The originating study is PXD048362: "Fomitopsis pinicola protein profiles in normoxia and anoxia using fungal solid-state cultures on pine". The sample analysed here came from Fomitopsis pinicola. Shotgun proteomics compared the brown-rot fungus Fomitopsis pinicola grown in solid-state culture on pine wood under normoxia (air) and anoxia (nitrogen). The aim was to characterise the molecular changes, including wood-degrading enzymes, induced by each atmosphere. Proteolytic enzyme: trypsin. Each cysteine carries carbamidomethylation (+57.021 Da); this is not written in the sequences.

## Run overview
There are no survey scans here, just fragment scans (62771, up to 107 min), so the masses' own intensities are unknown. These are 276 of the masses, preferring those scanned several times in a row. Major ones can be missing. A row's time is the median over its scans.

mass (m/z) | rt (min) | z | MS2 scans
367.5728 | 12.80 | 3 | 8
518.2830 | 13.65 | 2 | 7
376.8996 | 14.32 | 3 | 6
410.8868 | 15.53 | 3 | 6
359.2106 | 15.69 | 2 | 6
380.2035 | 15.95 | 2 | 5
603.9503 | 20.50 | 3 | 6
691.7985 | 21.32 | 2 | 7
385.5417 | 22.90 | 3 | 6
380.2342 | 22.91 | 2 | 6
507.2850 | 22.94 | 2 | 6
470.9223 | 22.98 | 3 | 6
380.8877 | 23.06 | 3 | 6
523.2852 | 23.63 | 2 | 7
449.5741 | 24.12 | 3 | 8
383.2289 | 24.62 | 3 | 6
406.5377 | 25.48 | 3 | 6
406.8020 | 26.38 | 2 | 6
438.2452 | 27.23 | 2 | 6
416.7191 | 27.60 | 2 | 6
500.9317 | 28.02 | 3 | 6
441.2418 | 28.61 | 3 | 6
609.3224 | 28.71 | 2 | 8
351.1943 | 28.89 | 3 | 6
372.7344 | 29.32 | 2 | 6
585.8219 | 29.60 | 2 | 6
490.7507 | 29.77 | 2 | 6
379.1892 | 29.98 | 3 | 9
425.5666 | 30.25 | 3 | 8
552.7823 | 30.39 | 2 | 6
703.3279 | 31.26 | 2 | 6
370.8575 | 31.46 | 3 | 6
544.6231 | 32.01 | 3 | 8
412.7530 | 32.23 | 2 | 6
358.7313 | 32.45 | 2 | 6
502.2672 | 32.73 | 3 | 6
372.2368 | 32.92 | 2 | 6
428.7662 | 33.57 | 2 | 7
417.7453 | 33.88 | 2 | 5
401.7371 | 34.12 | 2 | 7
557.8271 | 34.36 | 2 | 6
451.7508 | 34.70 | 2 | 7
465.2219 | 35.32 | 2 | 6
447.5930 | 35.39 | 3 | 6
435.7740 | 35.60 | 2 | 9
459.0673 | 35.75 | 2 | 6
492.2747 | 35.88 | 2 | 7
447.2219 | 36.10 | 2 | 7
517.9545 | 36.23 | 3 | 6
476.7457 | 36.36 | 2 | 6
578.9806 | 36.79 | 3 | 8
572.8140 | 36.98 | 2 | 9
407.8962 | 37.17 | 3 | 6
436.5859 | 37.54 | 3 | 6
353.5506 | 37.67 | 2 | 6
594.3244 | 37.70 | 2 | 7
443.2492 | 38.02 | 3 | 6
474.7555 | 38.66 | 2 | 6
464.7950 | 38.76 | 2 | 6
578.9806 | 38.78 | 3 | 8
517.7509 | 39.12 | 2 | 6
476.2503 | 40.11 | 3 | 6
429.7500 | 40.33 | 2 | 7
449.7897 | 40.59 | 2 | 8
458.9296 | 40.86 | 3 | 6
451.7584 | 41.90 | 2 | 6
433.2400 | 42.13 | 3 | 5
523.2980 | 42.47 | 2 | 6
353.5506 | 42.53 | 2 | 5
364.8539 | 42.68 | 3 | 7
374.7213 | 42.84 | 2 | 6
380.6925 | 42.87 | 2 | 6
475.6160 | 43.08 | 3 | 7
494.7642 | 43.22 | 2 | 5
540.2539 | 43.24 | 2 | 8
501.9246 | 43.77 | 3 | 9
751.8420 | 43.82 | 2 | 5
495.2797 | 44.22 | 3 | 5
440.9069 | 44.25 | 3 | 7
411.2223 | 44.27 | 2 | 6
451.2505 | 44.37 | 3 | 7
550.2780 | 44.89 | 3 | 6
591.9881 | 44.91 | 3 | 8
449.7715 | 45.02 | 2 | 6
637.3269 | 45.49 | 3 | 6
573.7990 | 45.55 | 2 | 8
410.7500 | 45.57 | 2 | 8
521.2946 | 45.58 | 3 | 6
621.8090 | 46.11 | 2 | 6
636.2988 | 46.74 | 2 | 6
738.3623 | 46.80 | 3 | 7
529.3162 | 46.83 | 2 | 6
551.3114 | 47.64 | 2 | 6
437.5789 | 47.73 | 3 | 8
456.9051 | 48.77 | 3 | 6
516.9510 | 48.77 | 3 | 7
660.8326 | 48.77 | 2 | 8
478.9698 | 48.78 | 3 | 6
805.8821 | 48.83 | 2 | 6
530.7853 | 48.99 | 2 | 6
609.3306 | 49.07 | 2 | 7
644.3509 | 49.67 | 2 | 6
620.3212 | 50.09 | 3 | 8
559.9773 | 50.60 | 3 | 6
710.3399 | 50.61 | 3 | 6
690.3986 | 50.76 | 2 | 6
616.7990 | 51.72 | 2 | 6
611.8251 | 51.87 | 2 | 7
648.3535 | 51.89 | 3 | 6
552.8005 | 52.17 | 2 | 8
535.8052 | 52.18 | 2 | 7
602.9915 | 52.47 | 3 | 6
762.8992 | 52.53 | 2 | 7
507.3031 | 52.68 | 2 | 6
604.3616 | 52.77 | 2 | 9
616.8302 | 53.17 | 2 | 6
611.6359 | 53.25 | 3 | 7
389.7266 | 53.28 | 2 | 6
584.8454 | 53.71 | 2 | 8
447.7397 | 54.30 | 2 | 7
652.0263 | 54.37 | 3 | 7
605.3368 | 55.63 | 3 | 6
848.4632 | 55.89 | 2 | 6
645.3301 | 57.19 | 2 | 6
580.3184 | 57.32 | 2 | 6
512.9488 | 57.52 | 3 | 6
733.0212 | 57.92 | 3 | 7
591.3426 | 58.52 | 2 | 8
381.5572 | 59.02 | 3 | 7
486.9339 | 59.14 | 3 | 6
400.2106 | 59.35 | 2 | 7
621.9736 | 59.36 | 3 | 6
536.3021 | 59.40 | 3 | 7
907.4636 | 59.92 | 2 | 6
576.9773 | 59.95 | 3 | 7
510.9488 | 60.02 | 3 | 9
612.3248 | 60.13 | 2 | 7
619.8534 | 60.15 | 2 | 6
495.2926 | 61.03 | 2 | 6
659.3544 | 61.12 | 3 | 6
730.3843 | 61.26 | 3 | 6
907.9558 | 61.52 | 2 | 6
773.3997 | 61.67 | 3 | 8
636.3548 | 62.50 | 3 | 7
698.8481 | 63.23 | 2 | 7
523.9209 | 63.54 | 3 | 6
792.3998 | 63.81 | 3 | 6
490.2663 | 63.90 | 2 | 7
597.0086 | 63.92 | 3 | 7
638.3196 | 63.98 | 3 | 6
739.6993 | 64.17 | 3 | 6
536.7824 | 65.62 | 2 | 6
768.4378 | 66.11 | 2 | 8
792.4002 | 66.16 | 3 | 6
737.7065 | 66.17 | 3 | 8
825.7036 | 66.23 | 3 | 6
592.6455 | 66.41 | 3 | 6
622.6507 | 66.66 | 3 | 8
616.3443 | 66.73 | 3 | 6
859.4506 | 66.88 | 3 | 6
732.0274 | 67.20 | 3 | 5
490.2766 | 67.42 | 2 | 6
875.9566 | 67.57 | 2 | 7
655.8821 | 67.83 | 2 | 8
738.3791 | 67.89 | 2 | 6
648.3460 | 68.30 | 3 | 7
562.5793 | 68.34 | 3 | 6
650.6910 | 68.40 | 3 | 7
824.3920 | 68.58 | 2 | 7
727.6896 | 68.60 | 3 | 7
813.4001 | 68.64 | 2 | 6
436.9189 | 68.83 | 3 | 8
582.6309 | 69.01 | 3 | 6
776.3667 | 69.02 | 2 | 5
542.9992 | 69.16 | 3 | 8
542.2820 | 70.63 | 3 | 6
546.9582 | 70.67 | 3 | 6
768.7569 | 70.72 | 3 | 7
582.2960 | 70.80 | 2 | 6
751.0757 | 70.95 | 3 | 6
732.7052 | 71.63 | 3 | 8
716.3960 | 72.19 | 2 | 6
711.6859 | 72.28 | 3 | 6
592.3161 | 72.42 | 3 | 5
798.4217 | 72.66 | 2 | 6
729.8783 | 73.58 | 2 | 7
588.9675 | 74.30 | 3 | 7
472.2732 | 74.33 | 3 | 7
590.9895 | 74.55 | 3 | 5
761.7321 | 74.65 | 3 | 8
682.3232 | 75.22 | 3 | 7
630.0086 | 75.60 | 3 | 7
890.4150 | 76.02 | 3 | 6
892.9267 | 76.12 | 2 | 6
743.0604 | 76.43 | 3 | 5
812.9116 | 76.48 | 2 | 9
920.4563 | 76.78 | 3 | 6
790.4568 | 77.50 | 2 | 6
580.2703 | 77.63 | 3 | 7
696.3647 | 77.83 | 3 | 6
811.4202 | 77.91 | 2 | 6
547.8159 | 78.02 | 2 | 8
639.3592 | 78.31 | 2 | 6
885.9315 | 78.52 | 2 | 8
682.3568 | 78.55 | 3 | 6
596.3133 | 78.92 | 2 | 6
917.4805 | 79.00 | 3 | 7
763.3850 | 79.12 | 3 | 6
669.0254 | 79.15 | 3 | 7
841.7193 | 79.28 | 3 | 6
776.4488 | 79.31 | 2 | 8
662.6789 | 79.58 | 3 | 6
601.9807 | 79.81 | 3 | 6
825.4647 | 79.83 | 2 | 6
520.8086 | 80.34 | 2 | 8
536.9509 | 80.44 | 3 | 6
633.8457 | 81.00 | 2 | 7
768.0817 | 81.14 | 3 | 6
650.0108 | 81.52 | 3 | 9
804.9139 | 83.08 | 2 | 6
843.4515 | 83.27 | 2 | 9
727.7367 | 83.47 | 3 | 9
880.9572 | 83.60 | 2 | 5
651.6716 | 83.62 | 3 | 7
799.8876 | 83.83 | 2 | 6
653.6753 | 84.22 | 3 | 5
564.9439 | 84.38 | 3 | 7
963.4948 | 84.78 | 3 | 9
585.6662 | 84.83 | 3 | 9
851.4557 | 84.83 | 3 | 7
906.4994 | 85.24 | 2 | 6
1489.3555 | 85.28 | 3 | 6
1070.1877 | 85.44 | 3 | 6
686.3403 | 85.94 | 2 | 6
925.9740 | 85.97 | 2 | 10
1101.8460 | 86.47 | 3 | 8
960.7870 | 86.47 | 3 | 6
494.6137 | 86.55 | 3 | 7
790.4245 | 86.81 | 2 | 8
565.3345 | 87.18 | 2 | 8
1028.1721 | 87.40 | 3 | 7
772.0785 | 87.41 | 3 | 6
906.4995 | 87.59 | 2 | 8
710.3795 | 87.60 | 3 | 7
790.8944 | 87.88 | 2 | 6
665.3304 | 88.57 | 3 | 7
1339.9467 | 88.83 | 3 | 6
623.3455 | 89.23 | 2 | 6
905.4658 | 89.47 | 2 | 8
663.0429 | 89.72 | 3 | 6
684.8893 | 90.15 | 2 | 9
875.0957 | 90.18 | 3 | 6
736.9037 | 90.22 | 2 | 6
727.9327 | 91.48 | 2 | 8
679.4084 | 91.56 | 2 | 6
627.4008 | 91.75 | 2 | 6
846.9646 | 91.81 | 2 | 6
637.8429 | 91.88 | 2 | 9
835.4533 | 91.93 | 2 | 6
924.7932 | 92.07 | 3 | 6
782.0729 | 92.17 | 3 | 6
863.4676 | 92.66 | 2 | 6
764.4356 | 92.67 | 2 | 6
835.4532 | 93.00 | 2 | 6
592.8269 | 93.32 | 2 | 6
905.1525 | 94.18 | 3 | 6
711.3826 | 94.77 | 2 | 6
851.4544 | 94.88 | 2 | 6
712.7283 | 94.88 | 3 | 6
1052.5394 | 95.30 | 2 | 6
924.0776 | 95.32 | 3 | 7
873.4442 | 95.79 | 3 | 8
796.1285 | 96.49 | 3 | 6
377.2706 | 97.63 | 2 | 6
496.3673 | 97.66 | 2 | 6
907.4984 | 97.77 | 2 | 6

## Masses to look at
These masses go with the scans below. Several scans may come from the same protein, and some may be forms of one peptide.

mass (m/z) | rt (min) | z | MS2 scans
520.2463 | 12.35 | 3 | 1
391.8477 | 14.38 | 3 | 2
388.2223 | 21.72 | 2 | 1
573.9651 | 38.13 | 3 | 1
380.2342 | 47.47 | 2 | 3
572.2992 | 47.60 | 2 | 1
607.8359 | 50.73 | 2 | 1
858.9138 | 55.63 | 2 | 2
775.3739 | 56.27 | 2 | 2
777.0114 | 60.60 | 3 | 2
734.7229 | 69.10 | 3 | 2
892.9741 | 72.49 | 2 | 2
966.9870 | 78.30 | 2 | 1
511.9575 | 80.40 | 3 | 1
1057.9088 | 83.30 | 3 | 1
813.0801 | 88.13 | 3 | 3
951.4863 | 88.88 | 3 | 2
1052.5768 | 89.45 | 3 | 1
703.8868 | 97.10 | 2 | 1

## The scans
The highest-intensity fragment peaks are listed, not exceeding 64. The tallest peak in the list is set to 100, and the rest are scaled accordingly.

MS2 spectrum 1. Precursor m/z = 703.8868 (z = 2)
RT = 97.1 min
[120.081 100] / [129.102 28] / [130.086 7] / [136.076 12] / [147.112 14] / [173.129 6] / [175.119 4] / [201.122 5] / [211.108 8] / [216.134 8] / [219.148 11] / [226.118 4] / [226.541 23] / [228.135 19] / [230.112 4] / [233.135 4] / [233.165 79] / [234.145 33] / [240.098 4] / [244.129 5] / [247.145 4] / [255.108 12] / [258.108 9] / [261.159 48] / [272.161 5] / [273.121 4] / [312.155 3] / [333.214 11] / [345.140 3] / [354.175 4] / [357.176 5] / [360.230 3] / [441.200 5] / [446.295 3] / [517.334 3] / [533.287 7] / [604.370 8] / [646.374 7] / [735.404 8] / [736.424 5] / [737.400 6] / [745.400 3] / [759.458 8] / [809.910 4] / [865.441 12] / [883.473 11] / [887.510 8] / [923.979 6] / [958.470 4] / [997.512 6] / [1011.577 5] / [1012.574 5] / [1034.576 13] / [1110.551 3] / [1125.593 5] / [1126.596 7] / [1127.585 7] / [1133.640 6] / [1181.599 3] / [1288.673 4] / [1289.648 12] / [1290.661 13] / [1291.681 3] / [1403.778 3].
Ion assignments: 120.081: F immonium; 175.119: y1; 255.108: b3-H2O; 273.121: b3; 354.175: b4-H2O; 533.287: y5; 646.374: y6; 759.458: y7; 887.510: y8; 1034.576: y9; 1133.640: y10
Putative peptide: NGTVFQLLGIMGR via the M+1 peak
Confidence: 0.95
Source protein: Enhancer of mRNA-decapping protein 4 WD40 repeat region domain-containing protein (FOMPIDRAFT_1026825, S8ESN7, Fomitopsis schrenkii)

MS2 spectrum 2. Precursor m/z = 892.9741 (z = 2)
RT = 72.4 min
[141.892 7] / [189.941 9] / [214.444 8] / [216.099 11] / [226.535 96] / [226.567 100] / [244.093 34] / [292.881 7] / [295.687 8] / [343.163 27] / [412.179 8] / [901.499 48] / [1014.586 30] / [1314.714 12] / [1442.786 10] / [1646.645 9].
Ion assignments: 216.099: a2; 244.093: b2; 343.163: b3; 901.499: y8; 1014.586: y9; 1442.786: y13
Putative peptide: NEVQNSVLPSLENITK
Confidence: 0.90
Source protein: Enhancer of mRNA-decapping protein 4 WD40 repeat region domain-containing protein (FOMPIDRAFT_1026825, S8ESN7, Fomitopsis schrenkii)

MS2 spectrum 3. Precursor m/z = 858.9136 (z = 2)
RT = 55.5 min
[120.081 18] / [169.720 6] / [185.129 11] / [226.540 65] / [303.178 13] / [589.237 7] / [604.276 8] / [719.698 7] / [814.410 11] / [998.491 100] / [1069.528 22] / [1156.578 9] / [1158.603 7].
Ion assignments: 120.081: F immonium; 185.129: b2; 303.178: y3; 814.410: y8; 998.491: y10; 1069.528: y11
Putative peptide: IAFDNSAPSPIGEDAGR
Confidence: 0.90
Source protein: Enhancer of mRNA-decapping protein 4 WD40 repeat region domain-containing protein (FOMPIDRAFT_1026825, S8ESN7, Fomitopsis schrenkii)

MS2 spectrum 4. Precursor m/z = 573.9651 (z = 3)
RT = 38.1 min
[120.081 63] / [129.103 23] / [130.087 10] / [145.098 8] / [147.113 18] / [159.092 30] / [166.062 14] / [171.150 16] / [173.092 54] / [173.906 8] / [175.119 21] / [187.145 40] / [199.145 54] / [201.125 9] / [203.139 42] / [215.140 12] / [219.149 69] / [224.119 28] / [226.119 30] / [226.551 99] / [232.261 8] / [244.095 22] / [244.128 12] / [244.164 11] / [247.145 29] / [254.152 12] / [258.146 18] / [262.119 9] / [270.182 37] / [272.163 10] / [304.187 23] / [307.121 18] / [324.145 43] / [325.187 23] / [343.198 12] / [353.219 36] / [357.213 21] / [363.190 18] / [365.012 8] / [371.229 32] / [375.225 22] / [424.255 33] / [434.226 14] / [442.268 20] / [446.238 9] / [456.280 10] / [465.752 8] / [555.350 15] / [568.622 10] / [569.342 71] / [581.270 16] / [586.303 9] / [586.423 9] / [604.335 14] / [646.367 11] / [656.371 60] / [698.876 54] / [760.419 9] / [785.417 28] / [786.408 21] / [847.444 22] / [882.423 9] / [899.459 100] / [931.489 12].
Ion assignments: 129.103: y1-H2O; 130.087: y1-NH3; 147.113: y1; 159.092: W immonium; 173.092: y3-H2O++; 258.146: y2-H2O; 324.145: b2; 343.198: y7-H2O++; 363.190: y3; 434.226: y4; 604.335: y6; 698.876: y13++
Putative peptide: WHPRDPDLVAVASEK
Confidence: 0.90
Source protein: Enhancer of mRNA-decapping protein 4 WD40 repeat region domain-containing protein (FOMPIDRAFT_1026825, S8ESN7, Fomitopsis schrenkii)
Likely interfering peptide: VFNESPISPR/2 at m/z 573.30, with 175.119: y1; 247.145: b2; 569.342: y5; 656.371: y6; 785.417: y7; 899.459: y8

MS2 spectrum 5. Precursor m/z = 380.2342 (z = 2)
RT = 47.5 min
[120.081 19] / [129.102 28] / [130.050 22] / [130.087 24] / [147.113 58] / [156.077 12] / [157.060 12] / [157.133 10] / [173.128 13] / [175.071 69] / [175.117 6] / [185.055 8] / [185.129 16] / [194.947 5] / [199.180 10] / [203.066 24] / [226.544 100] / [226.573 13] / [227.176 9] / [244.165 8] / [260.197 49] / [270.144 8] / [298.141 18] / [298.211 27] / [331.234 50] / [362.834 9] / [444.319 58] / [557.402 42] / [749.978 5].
Ion assignments: 129.102: y1-H2O; 130.087: y1-NH3; 147.113: y1; 157.133: int. IA-CO; 175.071: a2; 185.055: b2-H2O; 185.129: int. IA; 199.180: int. LI-CO; 203.066: b2; 227.176: int. LI; 260.197: y2; 298.141: b3-H2O; 298.211: int. LIA; 331.234: y3; 444.319: y4; 557.402: y5
Putative peptide: DSLIALK
Confidence: 0.99
Source protein: Enhancer of mRNA-decapping protein 4 WD40 repeat region domain-containing protein (FOMPIDRAFT_1026825, S8ESN7, Fomitopsis schrenkii)

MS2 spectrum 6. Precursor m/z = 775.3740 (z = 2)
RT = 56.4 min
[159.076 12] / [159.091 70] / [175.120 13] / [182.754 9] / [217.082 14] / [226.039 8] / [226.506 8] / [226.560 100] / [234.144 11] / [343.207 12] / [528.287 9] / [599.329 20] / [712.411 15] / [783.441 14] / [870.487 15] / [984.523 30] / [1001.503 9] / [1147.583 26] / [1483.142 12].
Ion assignments: 159.076: int. SA; 159.091: W immonium; 175.120: y1; 217.082: b2; 343.207: y3; 528.287: y5; 599.329: y6; 712.411: y7; 783.441: y8; 870.487: y9; 984.523: y10; 1147.583: y11
Putative peptide: SEWYNSALANAPAR
Confidence: 0.99
Source protein: Enhancer of mRNA-decapping protein 4 WD40 repeat region domain-containing protein (FOMPIDRAFT_1026825, S8ESN7, Fomitopsis schrenkii)

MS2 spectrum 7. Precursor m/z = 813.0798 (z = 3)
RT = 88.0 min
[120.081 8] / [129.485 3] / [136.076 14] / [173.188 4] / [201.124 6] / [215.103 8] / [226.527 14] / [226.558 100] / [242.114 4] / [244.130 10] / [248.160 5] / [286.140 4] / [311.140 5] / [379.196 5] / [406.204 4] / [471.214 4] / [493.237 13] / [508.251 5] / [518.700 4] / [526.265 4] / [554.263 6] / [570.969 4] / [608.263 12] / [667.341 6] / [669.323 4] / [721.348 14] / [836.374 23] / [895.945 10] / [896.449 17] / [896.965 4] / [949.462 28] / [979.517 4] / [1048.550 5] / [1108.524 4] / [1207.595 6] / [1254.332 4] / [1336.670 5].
Ion assignments: 120.081: F immonium; 136.076: Y immonium; 215.103: b2; 248.160: y2; 286.140: b3; 895.945: y17++; 896.449: y17++ isotope; 1207.595: y10
Putative peptide: VDATFLPGSTIGATHWVAYAMTK
Confidence: 0.90
Source protein: Enhancer of mRNA-decapping protein 4 WD40 repeat region domain-containing protein (FOMPIDRAFT_1026825, S8ESN7, Fomitopsis schrenkii)

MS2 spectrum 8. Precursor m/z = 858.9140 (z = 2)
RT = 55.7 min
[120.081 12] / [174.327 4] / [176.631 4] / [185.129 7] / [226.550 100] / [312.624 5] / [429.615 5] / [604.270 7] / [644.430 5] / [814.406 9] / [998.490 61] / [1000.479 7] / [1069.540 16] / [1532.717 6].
The same precursor as scan 3 and at about the same time. Shared peaks include scan 3's b2, y8, y10 and y11.
Ion assignments: 120.081: F immonium; 185.129: b2; 604.270: y6; 814.406: y8; 998.490: y10; 1000.479: b10; 1069.540: y11; 1532.717: y15
Putative peptide: IAFDNSAPSPIGEDAGR
Confidence: 0.90
Source protein: Enhancer of mRNA-decapping protein 4 WD40 repeat region domain-containing protein (FOMPIDRAFT_1026825, S8ESN7, Fomitopsis schrenkii)

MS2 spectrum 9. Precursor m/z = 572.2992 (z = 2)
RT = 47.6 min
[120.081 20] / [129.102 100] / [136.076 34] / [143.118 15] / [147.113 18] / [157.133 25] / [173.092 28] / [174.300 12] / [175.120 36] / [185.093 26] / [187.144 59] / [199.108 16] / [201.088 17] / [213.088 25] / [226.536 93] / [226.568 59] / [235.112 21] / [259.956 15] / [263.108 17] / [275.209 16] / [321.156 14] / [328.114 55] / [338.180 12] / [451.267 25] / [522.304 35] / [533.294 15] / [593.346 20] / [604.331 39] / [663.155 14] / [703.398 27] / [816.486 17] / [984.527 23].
Ion assignments: 129.102: y1-H2O; 147.113: y1; 185.093: a2; 213.088: b2; 328.114: b3; 533.294: y5; 604.331: y6; 703.398: y7; 816.486: y8
Putative peptide: DPDLVAVASEK
Confidence: 0.99
Source protein: Enhancer of mRNA-decapping protein 4 WD40 repeat region domain-containing protein (FOMPIDRAFT_1026825, S8ESN7, Fomitopsis schrenkii)

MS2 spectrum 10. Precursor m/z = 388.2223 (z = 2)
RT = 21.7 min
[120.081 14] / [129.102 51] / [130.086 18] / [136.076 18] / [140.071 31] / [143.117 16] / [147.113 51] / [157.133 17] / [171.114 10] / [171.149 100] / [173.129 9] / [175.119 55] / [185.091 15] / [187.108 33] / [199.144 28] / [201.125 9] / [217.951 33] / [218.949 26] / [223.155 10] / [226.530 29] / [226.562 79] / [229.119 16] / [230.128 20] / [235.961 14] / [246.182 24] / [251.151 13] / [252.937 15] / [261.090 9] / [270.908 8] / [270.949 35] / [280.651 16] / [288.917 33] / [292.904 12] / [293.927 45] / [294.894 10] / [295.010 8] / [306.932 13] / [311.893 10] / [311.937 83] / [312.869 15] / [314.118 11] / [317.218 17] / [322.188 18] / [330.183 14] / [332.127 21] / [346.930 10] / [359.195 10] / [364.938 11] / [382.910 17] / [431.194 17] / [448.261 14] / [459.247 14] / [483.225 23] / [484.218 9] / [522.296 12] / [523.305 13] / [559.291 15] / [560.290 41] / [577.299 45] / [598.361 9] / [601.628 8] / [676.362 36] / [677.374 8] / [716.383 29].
Ion assignments: 129.102: y1-H2O; 130.086: y1-NH3; 147.113: y1; 171.149: a2; 199.144: b2; 246.182: y2; 314.118: int. EMA-H2O; 317.218: y3; 332.127: int. EMA; 431.194: int. VEMA; 448.261: y4; 559.291: y5-H2O; 577.299: y5; 676.362: y6
Putative peptide: VVEMAVK
Confidence: 0.99
Source protein: Enhancer of mRNA-decapping protein 4 WD40 repeat region domain-containing protein (FOMPIDRAFT_1026825, S8ESN7, Fomitopsis schrenkii)

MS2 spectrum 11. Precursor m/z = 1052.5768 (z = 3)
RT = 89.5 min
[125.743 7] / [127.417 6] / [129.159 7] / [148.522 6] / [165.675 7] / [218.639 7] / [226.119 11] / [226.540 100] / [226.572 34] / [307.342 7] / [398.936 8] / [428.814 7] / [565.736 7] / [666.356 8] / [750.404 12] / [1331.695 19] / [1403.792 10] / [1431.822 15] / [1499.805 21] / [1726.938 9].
Ion assignments: 666.356: y12++; 750.404: y14++; 1331.695: y12; 1431.822: b14; 1499.805: y14
Putative peptide: QRPGIPPLLTGGLMPQPAPASQFTNVIAQR
Confidence: 0.60
Source protein: Enhancer of mRNA-decapping protein 4 WD40 repeat region domain-containing protein (FOMPIDRAFT_1026825, S8ESN7, Fomitopsis schrenkii), if the peptide is right

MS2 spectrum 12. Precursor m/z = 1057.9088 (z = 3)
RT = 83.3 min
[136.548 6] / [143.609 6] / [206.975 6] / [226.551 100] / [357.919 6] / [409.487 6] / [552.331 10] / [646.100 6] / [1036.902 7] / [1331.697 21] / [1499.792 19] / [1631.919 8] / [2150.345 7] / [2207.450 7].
Ion assignments: 552.331: b5; 1331.697: y12; 1499.792: y14
Putative peptide: QRPGIPPLLTGGLM(+15.99)PQPAPASQFTNVIAQR
Confidence: 0.60
Source protein: Enhancer of mRNA-decapping protein 4 WD40 repeat region domain-containing protein (FOMPIDRAFT_1026825, S8ESN7, Fomitopsis schrenkii), if the peptide is right

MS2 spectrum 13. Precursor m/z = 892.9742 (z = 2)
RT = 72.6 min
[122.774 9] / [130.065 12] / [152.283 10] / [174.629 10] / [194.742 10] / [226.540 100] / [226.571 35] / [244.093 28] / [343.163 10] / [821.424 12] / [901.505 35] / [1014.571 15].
The same precursor as scan 2 and at about the same time. Recurring here: that scan's b2, b3, y8 and y9.
Ion assignments: 244.093: b2; 343.163: b3; 901.505: y8; 1014.571: y9
Putative peptide: NEVQNSVLPSLENITK
Confidence: 0.90
Source protein: Enhancer of mRNA-decapping protein 4 WD40 repeat region domain-containing protein (FOMPIDRAFT_1026825, S8ESN7, Fomitopsis schrenkii)

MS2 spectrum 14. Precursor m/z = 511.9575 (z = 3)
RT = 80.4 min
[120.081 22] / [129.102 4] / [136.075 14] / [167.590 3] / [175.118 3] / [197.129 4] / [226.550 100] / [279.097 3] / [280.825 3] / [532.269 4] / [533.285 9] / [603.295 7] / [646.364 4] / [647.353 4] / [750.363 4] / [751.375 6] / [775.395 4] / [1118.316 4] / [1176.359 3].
Ion assignments: 120.081: F immonium; 175.118: y1; 533.285: y5; 646.364: y6; 647.353: b6; 775.395: b7
Putative peptide: KNGTVFQLLGIMGR
Confidence: 0.90
Source protein: Enhancer of mRNA-decapping protein 4 WD40 repeat region domain-containing protein (FOMPIDRAFT_1026825, S8ESN7, Fomitopsis schrenkii)

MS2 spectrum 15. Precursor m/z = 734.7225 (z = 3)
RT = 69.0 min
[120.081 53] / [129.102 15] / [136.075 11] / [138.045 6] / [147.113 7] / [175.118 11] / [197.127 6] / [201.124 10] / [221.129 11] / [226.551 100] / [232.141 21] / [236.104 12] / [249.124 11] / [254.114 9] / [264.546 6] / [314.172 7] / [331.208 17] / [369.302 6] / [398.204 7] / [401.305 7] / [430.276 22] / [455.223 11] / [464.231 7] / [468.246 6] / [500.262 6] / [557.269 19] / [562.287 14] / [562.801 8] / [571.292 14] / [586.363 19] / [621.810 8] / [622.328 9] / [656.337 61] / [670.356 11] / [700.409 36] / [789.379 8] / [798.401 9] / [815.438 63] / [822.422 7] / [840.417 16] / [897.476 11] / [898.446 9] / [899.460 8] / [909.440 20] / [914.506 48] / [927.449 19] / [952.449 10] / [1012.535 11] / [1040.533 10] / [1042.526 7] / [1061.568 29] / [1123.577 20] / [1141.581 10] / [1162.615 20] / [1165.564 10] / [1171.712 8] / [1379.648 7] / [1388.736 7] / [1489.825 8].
Ion assignments: 120.081: F immonium; 175.118: y1; 197.127: int. VP; 201.124: int. SL; 221.129: int. TF-CO; 232.141: y2; 249.124: int. TF; 331.208: y3; 430.276: y4; 455.223: b9-H2O++; 464.231: b9++; 557.269: b5; 562.287: b11-H2O++; 571.292: b11++; 586.363: y6; 656.337: b6; 700.409: y7; 798.401: y8-NH3; 815.438: y8; 822.422: b8-H2O; 840.417: b8; 897.476: y9-NH3; 899.460: a9; 909.440: b9-H2O; 914.506: y9; 927.449: b9; 1012.535: a10; 1040.533: b10; 1061.568: y10; 1123.577: b11-H2O; 1141.581: b11; 1162.615: y11
Putative peptide: IRGDDVPSSLTFVDNGVVVGR
Confidence: 0.99
Source protein: Enhancer of mRNA-decapping protein 4 WD40 repeat region domain-containing protein (FOMPIDRAFT_1026825, S8ESN7, Fomitopsis schrenkii)

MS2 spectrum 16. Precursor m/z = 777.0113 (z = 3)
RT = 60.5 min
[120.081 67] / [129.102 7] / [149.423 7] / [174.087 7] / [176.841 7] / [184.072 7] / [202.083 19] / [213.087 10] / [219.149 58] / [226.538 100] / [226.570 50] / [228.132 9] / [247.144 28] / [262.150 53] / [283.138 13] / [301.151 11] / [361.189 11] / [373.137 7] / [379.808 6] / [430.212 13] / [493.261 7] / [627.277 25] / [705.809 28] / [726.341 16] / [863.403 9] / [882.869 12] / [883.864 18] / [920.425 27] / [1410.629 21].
Ion assignments: 120.081: F immonium; 174.087: int. NS-CO; 184.072: int. NS-H2O; 202.083: int. NS; 213.087: int. DP; 219.149: a2; 247.144: b2; 262.150: y2; 283.138: int. VNS-H2O; 301.151: int. VNS; 361.189: b3; 373.137: int. QED; 430.212: b4-H2O; 627.277: y5; 705.809: y12++; 726.341: y6; 863.403: y7; 882.869: y15-H2O++; 920.425: y8; 1410.629: y12
Putative peptide: FVNSVQEDPDMFGHVSYDSR
Confidence: 0.90
Source protein: Enhancer of mRNA-decapping protein 4 WD40 repeat region domain-containing protein (FOMPIDRAFT_1026825, S8ESN7, Fomitopsis schrenkii)

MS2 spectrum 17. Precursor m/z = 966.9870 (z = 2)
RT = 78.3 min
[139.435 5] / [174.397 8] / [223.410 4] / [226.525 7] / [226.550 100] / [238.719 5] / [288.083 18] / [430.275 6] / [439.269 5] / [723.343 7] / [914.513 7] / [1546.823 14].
Relative to scan 15, this peptide measures about 269.19 Da lighter. The peaks in common include scan 15's y4 and y9. Moved by the same mass: that scan's b5 to 288.083 (b3 here).
Ion assignments: 288.083: b3; 430.275: y4; 914.513: y9; 1546.823: y15
Putative peptide: GDDVPSSLTFVDNGVVVGR
Confidence: 0.60
Source protein: Enhancer of mRNA-decapping protein 4 WD40 repeat region domain-containing protein (FOMPIDRAFT_1026825, S8ESN7, Fomitopsis schrenkii), if the peptide is right

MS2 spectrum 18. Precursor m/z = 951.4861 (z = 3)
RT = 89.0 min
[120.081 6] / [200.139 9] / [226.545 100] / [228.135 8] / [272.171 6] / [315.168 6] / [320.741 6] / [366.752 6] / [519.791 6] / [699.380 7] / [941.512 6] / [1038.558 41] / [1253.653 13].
Ion assignments: 120.081: F immonium; 200.139: a2; 228.135: b2; 272.171: y2; 315.168: b3; 699.380: y6; 941.512: y8; 1038.558: y9; 1253.653: y11
Putative peptide: NISPSSQPQSIVFDVSQPLEEVQAPR
Confidence: 0.90
Source protein: Enhancer of mRNA-decapping protein 4 WD40 repeat region domain-containing protein (FOMPIDRAFT_1026825, S8ESN7, Fomitopsis schrenkii)

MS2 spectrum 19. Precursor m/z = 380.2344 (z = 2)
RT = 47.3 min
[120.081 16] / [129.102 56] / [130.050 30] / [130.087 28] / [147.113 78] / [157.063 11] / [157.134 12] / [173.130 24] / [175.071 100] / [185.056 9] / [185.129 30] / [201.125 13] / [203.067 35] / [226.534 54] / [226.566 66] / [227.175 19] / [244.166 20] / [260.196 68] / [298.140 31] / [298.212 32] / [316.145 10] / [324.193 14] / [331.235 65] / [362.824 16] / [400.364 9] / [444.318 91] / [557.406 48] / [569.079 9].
Same precursor as scan 5 and at about the same time. Recurring here: scan 5's b2, y1, y2, y3, y4 and y5.
Ion assignments: 129.102: y1-H2O; 130.087: y1-NH3; 147.113: y1; 157.134: int. IA-CO; 173.130: int. SL-CO; 175.071: a2; 185.056: b2-H2O; 185.129: int. IA; 201.125: int. SL; 203.067: b2; 227.175: int. LI; 260.196: y2; 298.140: b3-H2O; 298.212: int. LIA; 316.145: b3; 331.235: y3; 444.318: y4; 557.406: y5
Putative peptide: DSLIALK
Confidence: 0.99
Source protein: Enhancer of mRNA-decapping protein 4 WD40 repeat region domain-containing protein (FOMPIDRAFT_1026825, S8ESN7, Fomitopsis schrenkii)

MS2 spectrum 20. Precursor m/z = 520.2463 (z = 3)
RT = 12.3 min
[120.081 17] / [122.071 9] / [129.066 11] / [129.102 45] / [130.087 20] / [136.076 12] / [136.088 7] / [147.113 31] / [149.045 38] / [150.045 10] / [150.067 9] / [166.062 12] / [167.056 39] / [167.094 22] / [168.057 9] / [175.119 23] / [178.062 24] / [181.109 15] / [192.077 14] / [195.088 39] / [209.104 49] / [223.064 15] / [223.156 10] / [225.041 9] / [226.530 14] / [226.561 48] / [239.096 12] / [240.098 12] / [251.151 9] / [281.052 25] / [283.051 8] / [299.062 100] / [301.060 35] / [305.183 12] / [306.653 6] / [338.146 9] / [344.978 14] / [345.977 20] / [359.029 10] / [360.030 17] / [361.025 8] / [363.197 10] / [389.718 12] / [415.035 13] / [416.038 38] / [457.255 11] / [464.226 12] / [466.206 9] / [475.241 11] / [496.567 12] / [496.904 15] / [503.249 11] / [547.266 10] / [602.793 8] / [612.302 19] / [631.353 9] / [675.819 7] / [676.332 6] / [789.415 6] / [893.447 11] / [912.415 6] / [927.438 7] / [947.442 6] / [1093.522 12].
Ion assignments: 120.081: F immonium; 129.102: y1-H2O; 130.087: y1-NH3; 147.113: y1; 181.109: a2; 209.104: b2; 338.146: b3; 389.718: y6++; 466.206: b4; 496.567: y12+++; 496.904: y12+++ isotope; 547.266: y9++; 631.353: y5; 675.819: y11++; 893.447: y7; 1093.522: y9
Putative peptide: AHEQAEDFARQEK
Confidence: 0.99
Source protein: Enhancer of mRNA-decapping protein 4 WD40 repeat region domain-containing protein (FOMPIDRAFT_1026825, S8ESN7, Fomitopsis schrenkii)

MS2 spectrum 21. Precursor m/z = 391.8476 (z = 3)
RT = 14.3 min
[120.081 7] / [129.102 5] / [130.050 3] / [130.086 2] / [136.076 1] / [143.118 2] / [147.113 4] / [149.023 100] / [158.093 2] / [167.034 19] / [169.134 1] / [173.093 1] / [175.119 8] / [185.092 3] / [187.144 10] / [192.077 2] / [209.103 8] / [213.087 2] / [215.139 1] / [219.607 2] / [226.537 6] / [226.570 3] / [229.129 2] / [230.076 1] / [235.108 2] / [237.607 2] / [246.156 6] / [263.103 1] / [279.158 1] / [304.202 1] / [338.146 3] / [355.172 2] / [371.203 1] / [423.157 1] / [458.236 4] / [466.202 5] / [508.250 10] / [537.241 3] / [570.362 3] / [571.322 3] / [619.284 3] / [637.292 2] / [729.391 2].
Relative to scan 20, the neutral mass is about 385.20 Da lighter. The peaks in common include that scan's b2, b3 and b4. Moved by the same mass: scan 20's y5 to 246.156 (y2 here), y7 to 508.250 (y4 here).
Ion assignments: 120.081: F immonium; 158.093: y1-NH3; 175.119: y1; 209.103: b2; 229.129: y2-NH3; 246.156: y2; 338.146: b3; 466.202: b4; 508.250: y4; 537.241: b5; 619.284: y5-H2O; 637.292: y5
Putative peptide: AHEQAEDFAR
Confidence: 0.99
Source protein: Enhancer of mRNA-decapping protein 4 WD40 repeat region domain-containing protein (FOMPIDRAFT_1026825, S8ESN7, Fomitopsis schrenkii)

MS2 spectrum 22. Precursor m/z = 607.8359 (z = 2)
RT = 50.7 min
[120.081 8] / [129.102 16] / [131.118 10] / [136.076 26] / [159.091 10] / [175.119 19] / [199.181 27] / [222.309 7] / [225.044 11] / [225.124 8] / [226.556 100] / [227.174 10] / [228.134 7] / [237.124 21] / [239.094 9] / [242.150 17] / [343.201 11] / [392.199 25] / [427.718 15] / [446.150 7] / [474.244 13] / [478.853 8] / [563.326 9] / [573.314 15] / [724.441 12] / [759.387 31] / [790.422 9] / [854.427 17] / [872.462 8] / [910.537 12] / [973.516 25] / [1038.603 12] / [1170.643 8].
Ion assignments: 159.091: W immonium; 175.119: y1; 225.124: b2-NH3; 242.150: b2; 343.201: b3; 474.244: y4; 573.314: y5; 759.387: y6; 872.462: y7; 973.516: y8
Putative peptide: IQTLWVANNR
Confidence: 0.99
Source protein: Enhancer of mRNA-decapping protein 4 WD40 repeat region domain-containing protein (FOMPIDRAFT_1026825, S8ESN7, Fomitopsis schrenkii)

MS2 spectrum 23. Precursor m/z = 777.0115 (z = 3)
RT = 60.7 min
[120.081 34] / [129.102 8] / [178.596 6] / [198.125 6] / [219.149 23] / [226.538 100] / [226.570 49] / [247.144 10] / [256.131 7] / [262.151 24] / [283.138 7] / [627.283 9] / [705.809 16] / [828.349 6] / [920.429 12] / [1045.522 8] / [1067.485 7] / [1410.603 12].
Same precursor as scan 16 and at about the same time. Recurring here: that scan's b2, y2, y5, y8, y12 and y12++.
Ion assignments: 120.081: F immonium; 219.149: a2; 247.144: b2; 262.151: y2; 627.283: y5; 705.809: y12++; 920.429: y8; 1067.485: y9; 1410.603: y12
Putative peptide: FVNSVQEDPDMFGHVSYDSR
Confidence: 0.90
Source protein: Enhancer of mRNA-decapping protein 4 WD40 repeat region domain-containing protein (FOMPIDRAFT_1026825, S8ESN7, Fomitopsis schrenkii)

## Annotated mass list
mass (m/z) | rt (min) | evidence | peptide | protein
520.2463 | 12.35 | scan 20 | AHEQAEDFARQEK | Enhancer of mRNA-decapping protein 4 WD40 repeat region domain-containing protein (S8ESN7)
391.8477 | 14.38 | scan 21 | AHEQAEDFAR | Enhancer of mRNA-decapping protein 4 WD40 repeat region domain-containing protein (S8ESN7)
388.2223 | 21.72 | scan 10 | VVEMAVK | Enhancer of mRNA-decapping protein 4 WD40 repeat region domain-containing protein (S8ESN7)
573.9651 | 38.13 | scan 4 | WHPRDPDLVAVASEK | Enhancer of mRNA-decapping protein 4 WD40 repeat region domain-containing protein (S8ESN7)
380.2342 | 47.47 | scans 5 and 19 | DSLIALK | Enhancer of mRNA-decapping protein 4 WD40 repeat region domain-containing protein (S8ESN7)
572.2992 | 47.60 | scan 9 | DPDLVAVASEK | Enhancer of mRNA-decapping protein 4 WD40 repeat region domain-containing protein (S8ESN7)
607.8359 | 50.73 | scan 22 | IQTLWVANNR | Enhancer of mRNA-decapping protein 4 WD40 repeat region domain-containing protein (S8ESN7)
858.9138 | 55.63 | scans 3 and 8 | IAFDNSAPSPIGEDAGR | Enhancer of mRNA-decapping protein 4 WD40 repeat region domain-containing protein (S8ESN7)
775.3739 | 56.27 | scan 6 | SEWYNSALANAPAR | Enhancer of mRNA-decapping protein 4 WD40 repeat region domain-containing protein (S8ESN7)
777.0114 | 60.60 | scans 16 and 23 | FVNSVQEDPDMFGHVSYDSR | Enhancer of mRNA-decapping protein 4 WD40 repeat region domain-containing protein (S8ESN7)
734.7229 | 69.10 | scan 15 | IRGDDVPSSLTFVDNGVVVGR | Enhancer of mRNA-decapping protein 4 WD40 repeat region domain-containing protein (S8ESN7)
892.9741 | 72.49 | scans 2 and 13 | NEVQNSVLPSLENITK | Enhancer of mRNA-decapping protein 4 WD40 repeat region domain-containing protein (S8ESN7)
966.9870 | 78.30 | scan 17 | GDDVPSSLTFVDNGVVVGR (uncertain) | Enhancer of mRNA-decapping protein 4 WD40 repeat region domain-containing protein (S8ESN7), if the peptide is right
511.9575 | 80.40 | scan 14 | KNGTVFQLLGIMGR | Enhancer of mRNA-decapping protein 4 WD40 repeat region domain-containing protein (S8ESN7)
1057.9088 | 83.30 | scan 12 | QRPGIPPLLTGGLM(+15.99)PQPAPASQFTNVIAQR (uncertain) | Enhancer of mRNA-decapping protein 4 WD40 repeat region domain-containing protein (S8ESN7), if the peptide is right
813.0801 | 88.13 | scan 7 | VDATFLPGSTIGATHWVAYAMTK | Enhancer of mRNA-decapping protein 4 WD40 repeat region domain-containing protein (S8ESN7)
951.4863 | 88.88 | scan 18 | NISPSSQPQSIVFDVSQPLEEVQAPR | Enhancer of mRNA-decapping protein 4 WD40 repeat region domain-containing protein (S8ESN7)
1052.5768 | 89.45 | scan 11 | QRPGIPPLLTGGLMPQPAPASQFTNVIAQR (uncertain) | Enhancer of mRNA-decapping protein 4 WD40 repeat region domain-containing protein (S8ESN7), if the peptide is right
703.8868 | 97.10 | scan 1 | NGTVFQLLGIMGR via the M+1 peak | Enhancer of mRNA-decapping protein 4 WD40 repeat region domain-containing protein (S8ESN7)

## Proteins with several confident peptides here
- Scans 1, 2, 3, 4, 5, 6, 7, 8, 9, 10, 13, 14, 15, 16, 18, 19, 20, 21, 22 and 23: 16 peptides of Enhancer of mRNA-decapping protein 4 WD40 repeat region domain-containing protein (FOMPIDRAFT_1026825, S8ESN7, Fomitopsis schrenkii). These scans cover residues 417-442, 455-477, 558-572, 646-680, 688-717, 719-742, 808-821, 969-981 and 997-1019 of its 1373 residues. Scans 11, 12 and 17 may belong here too.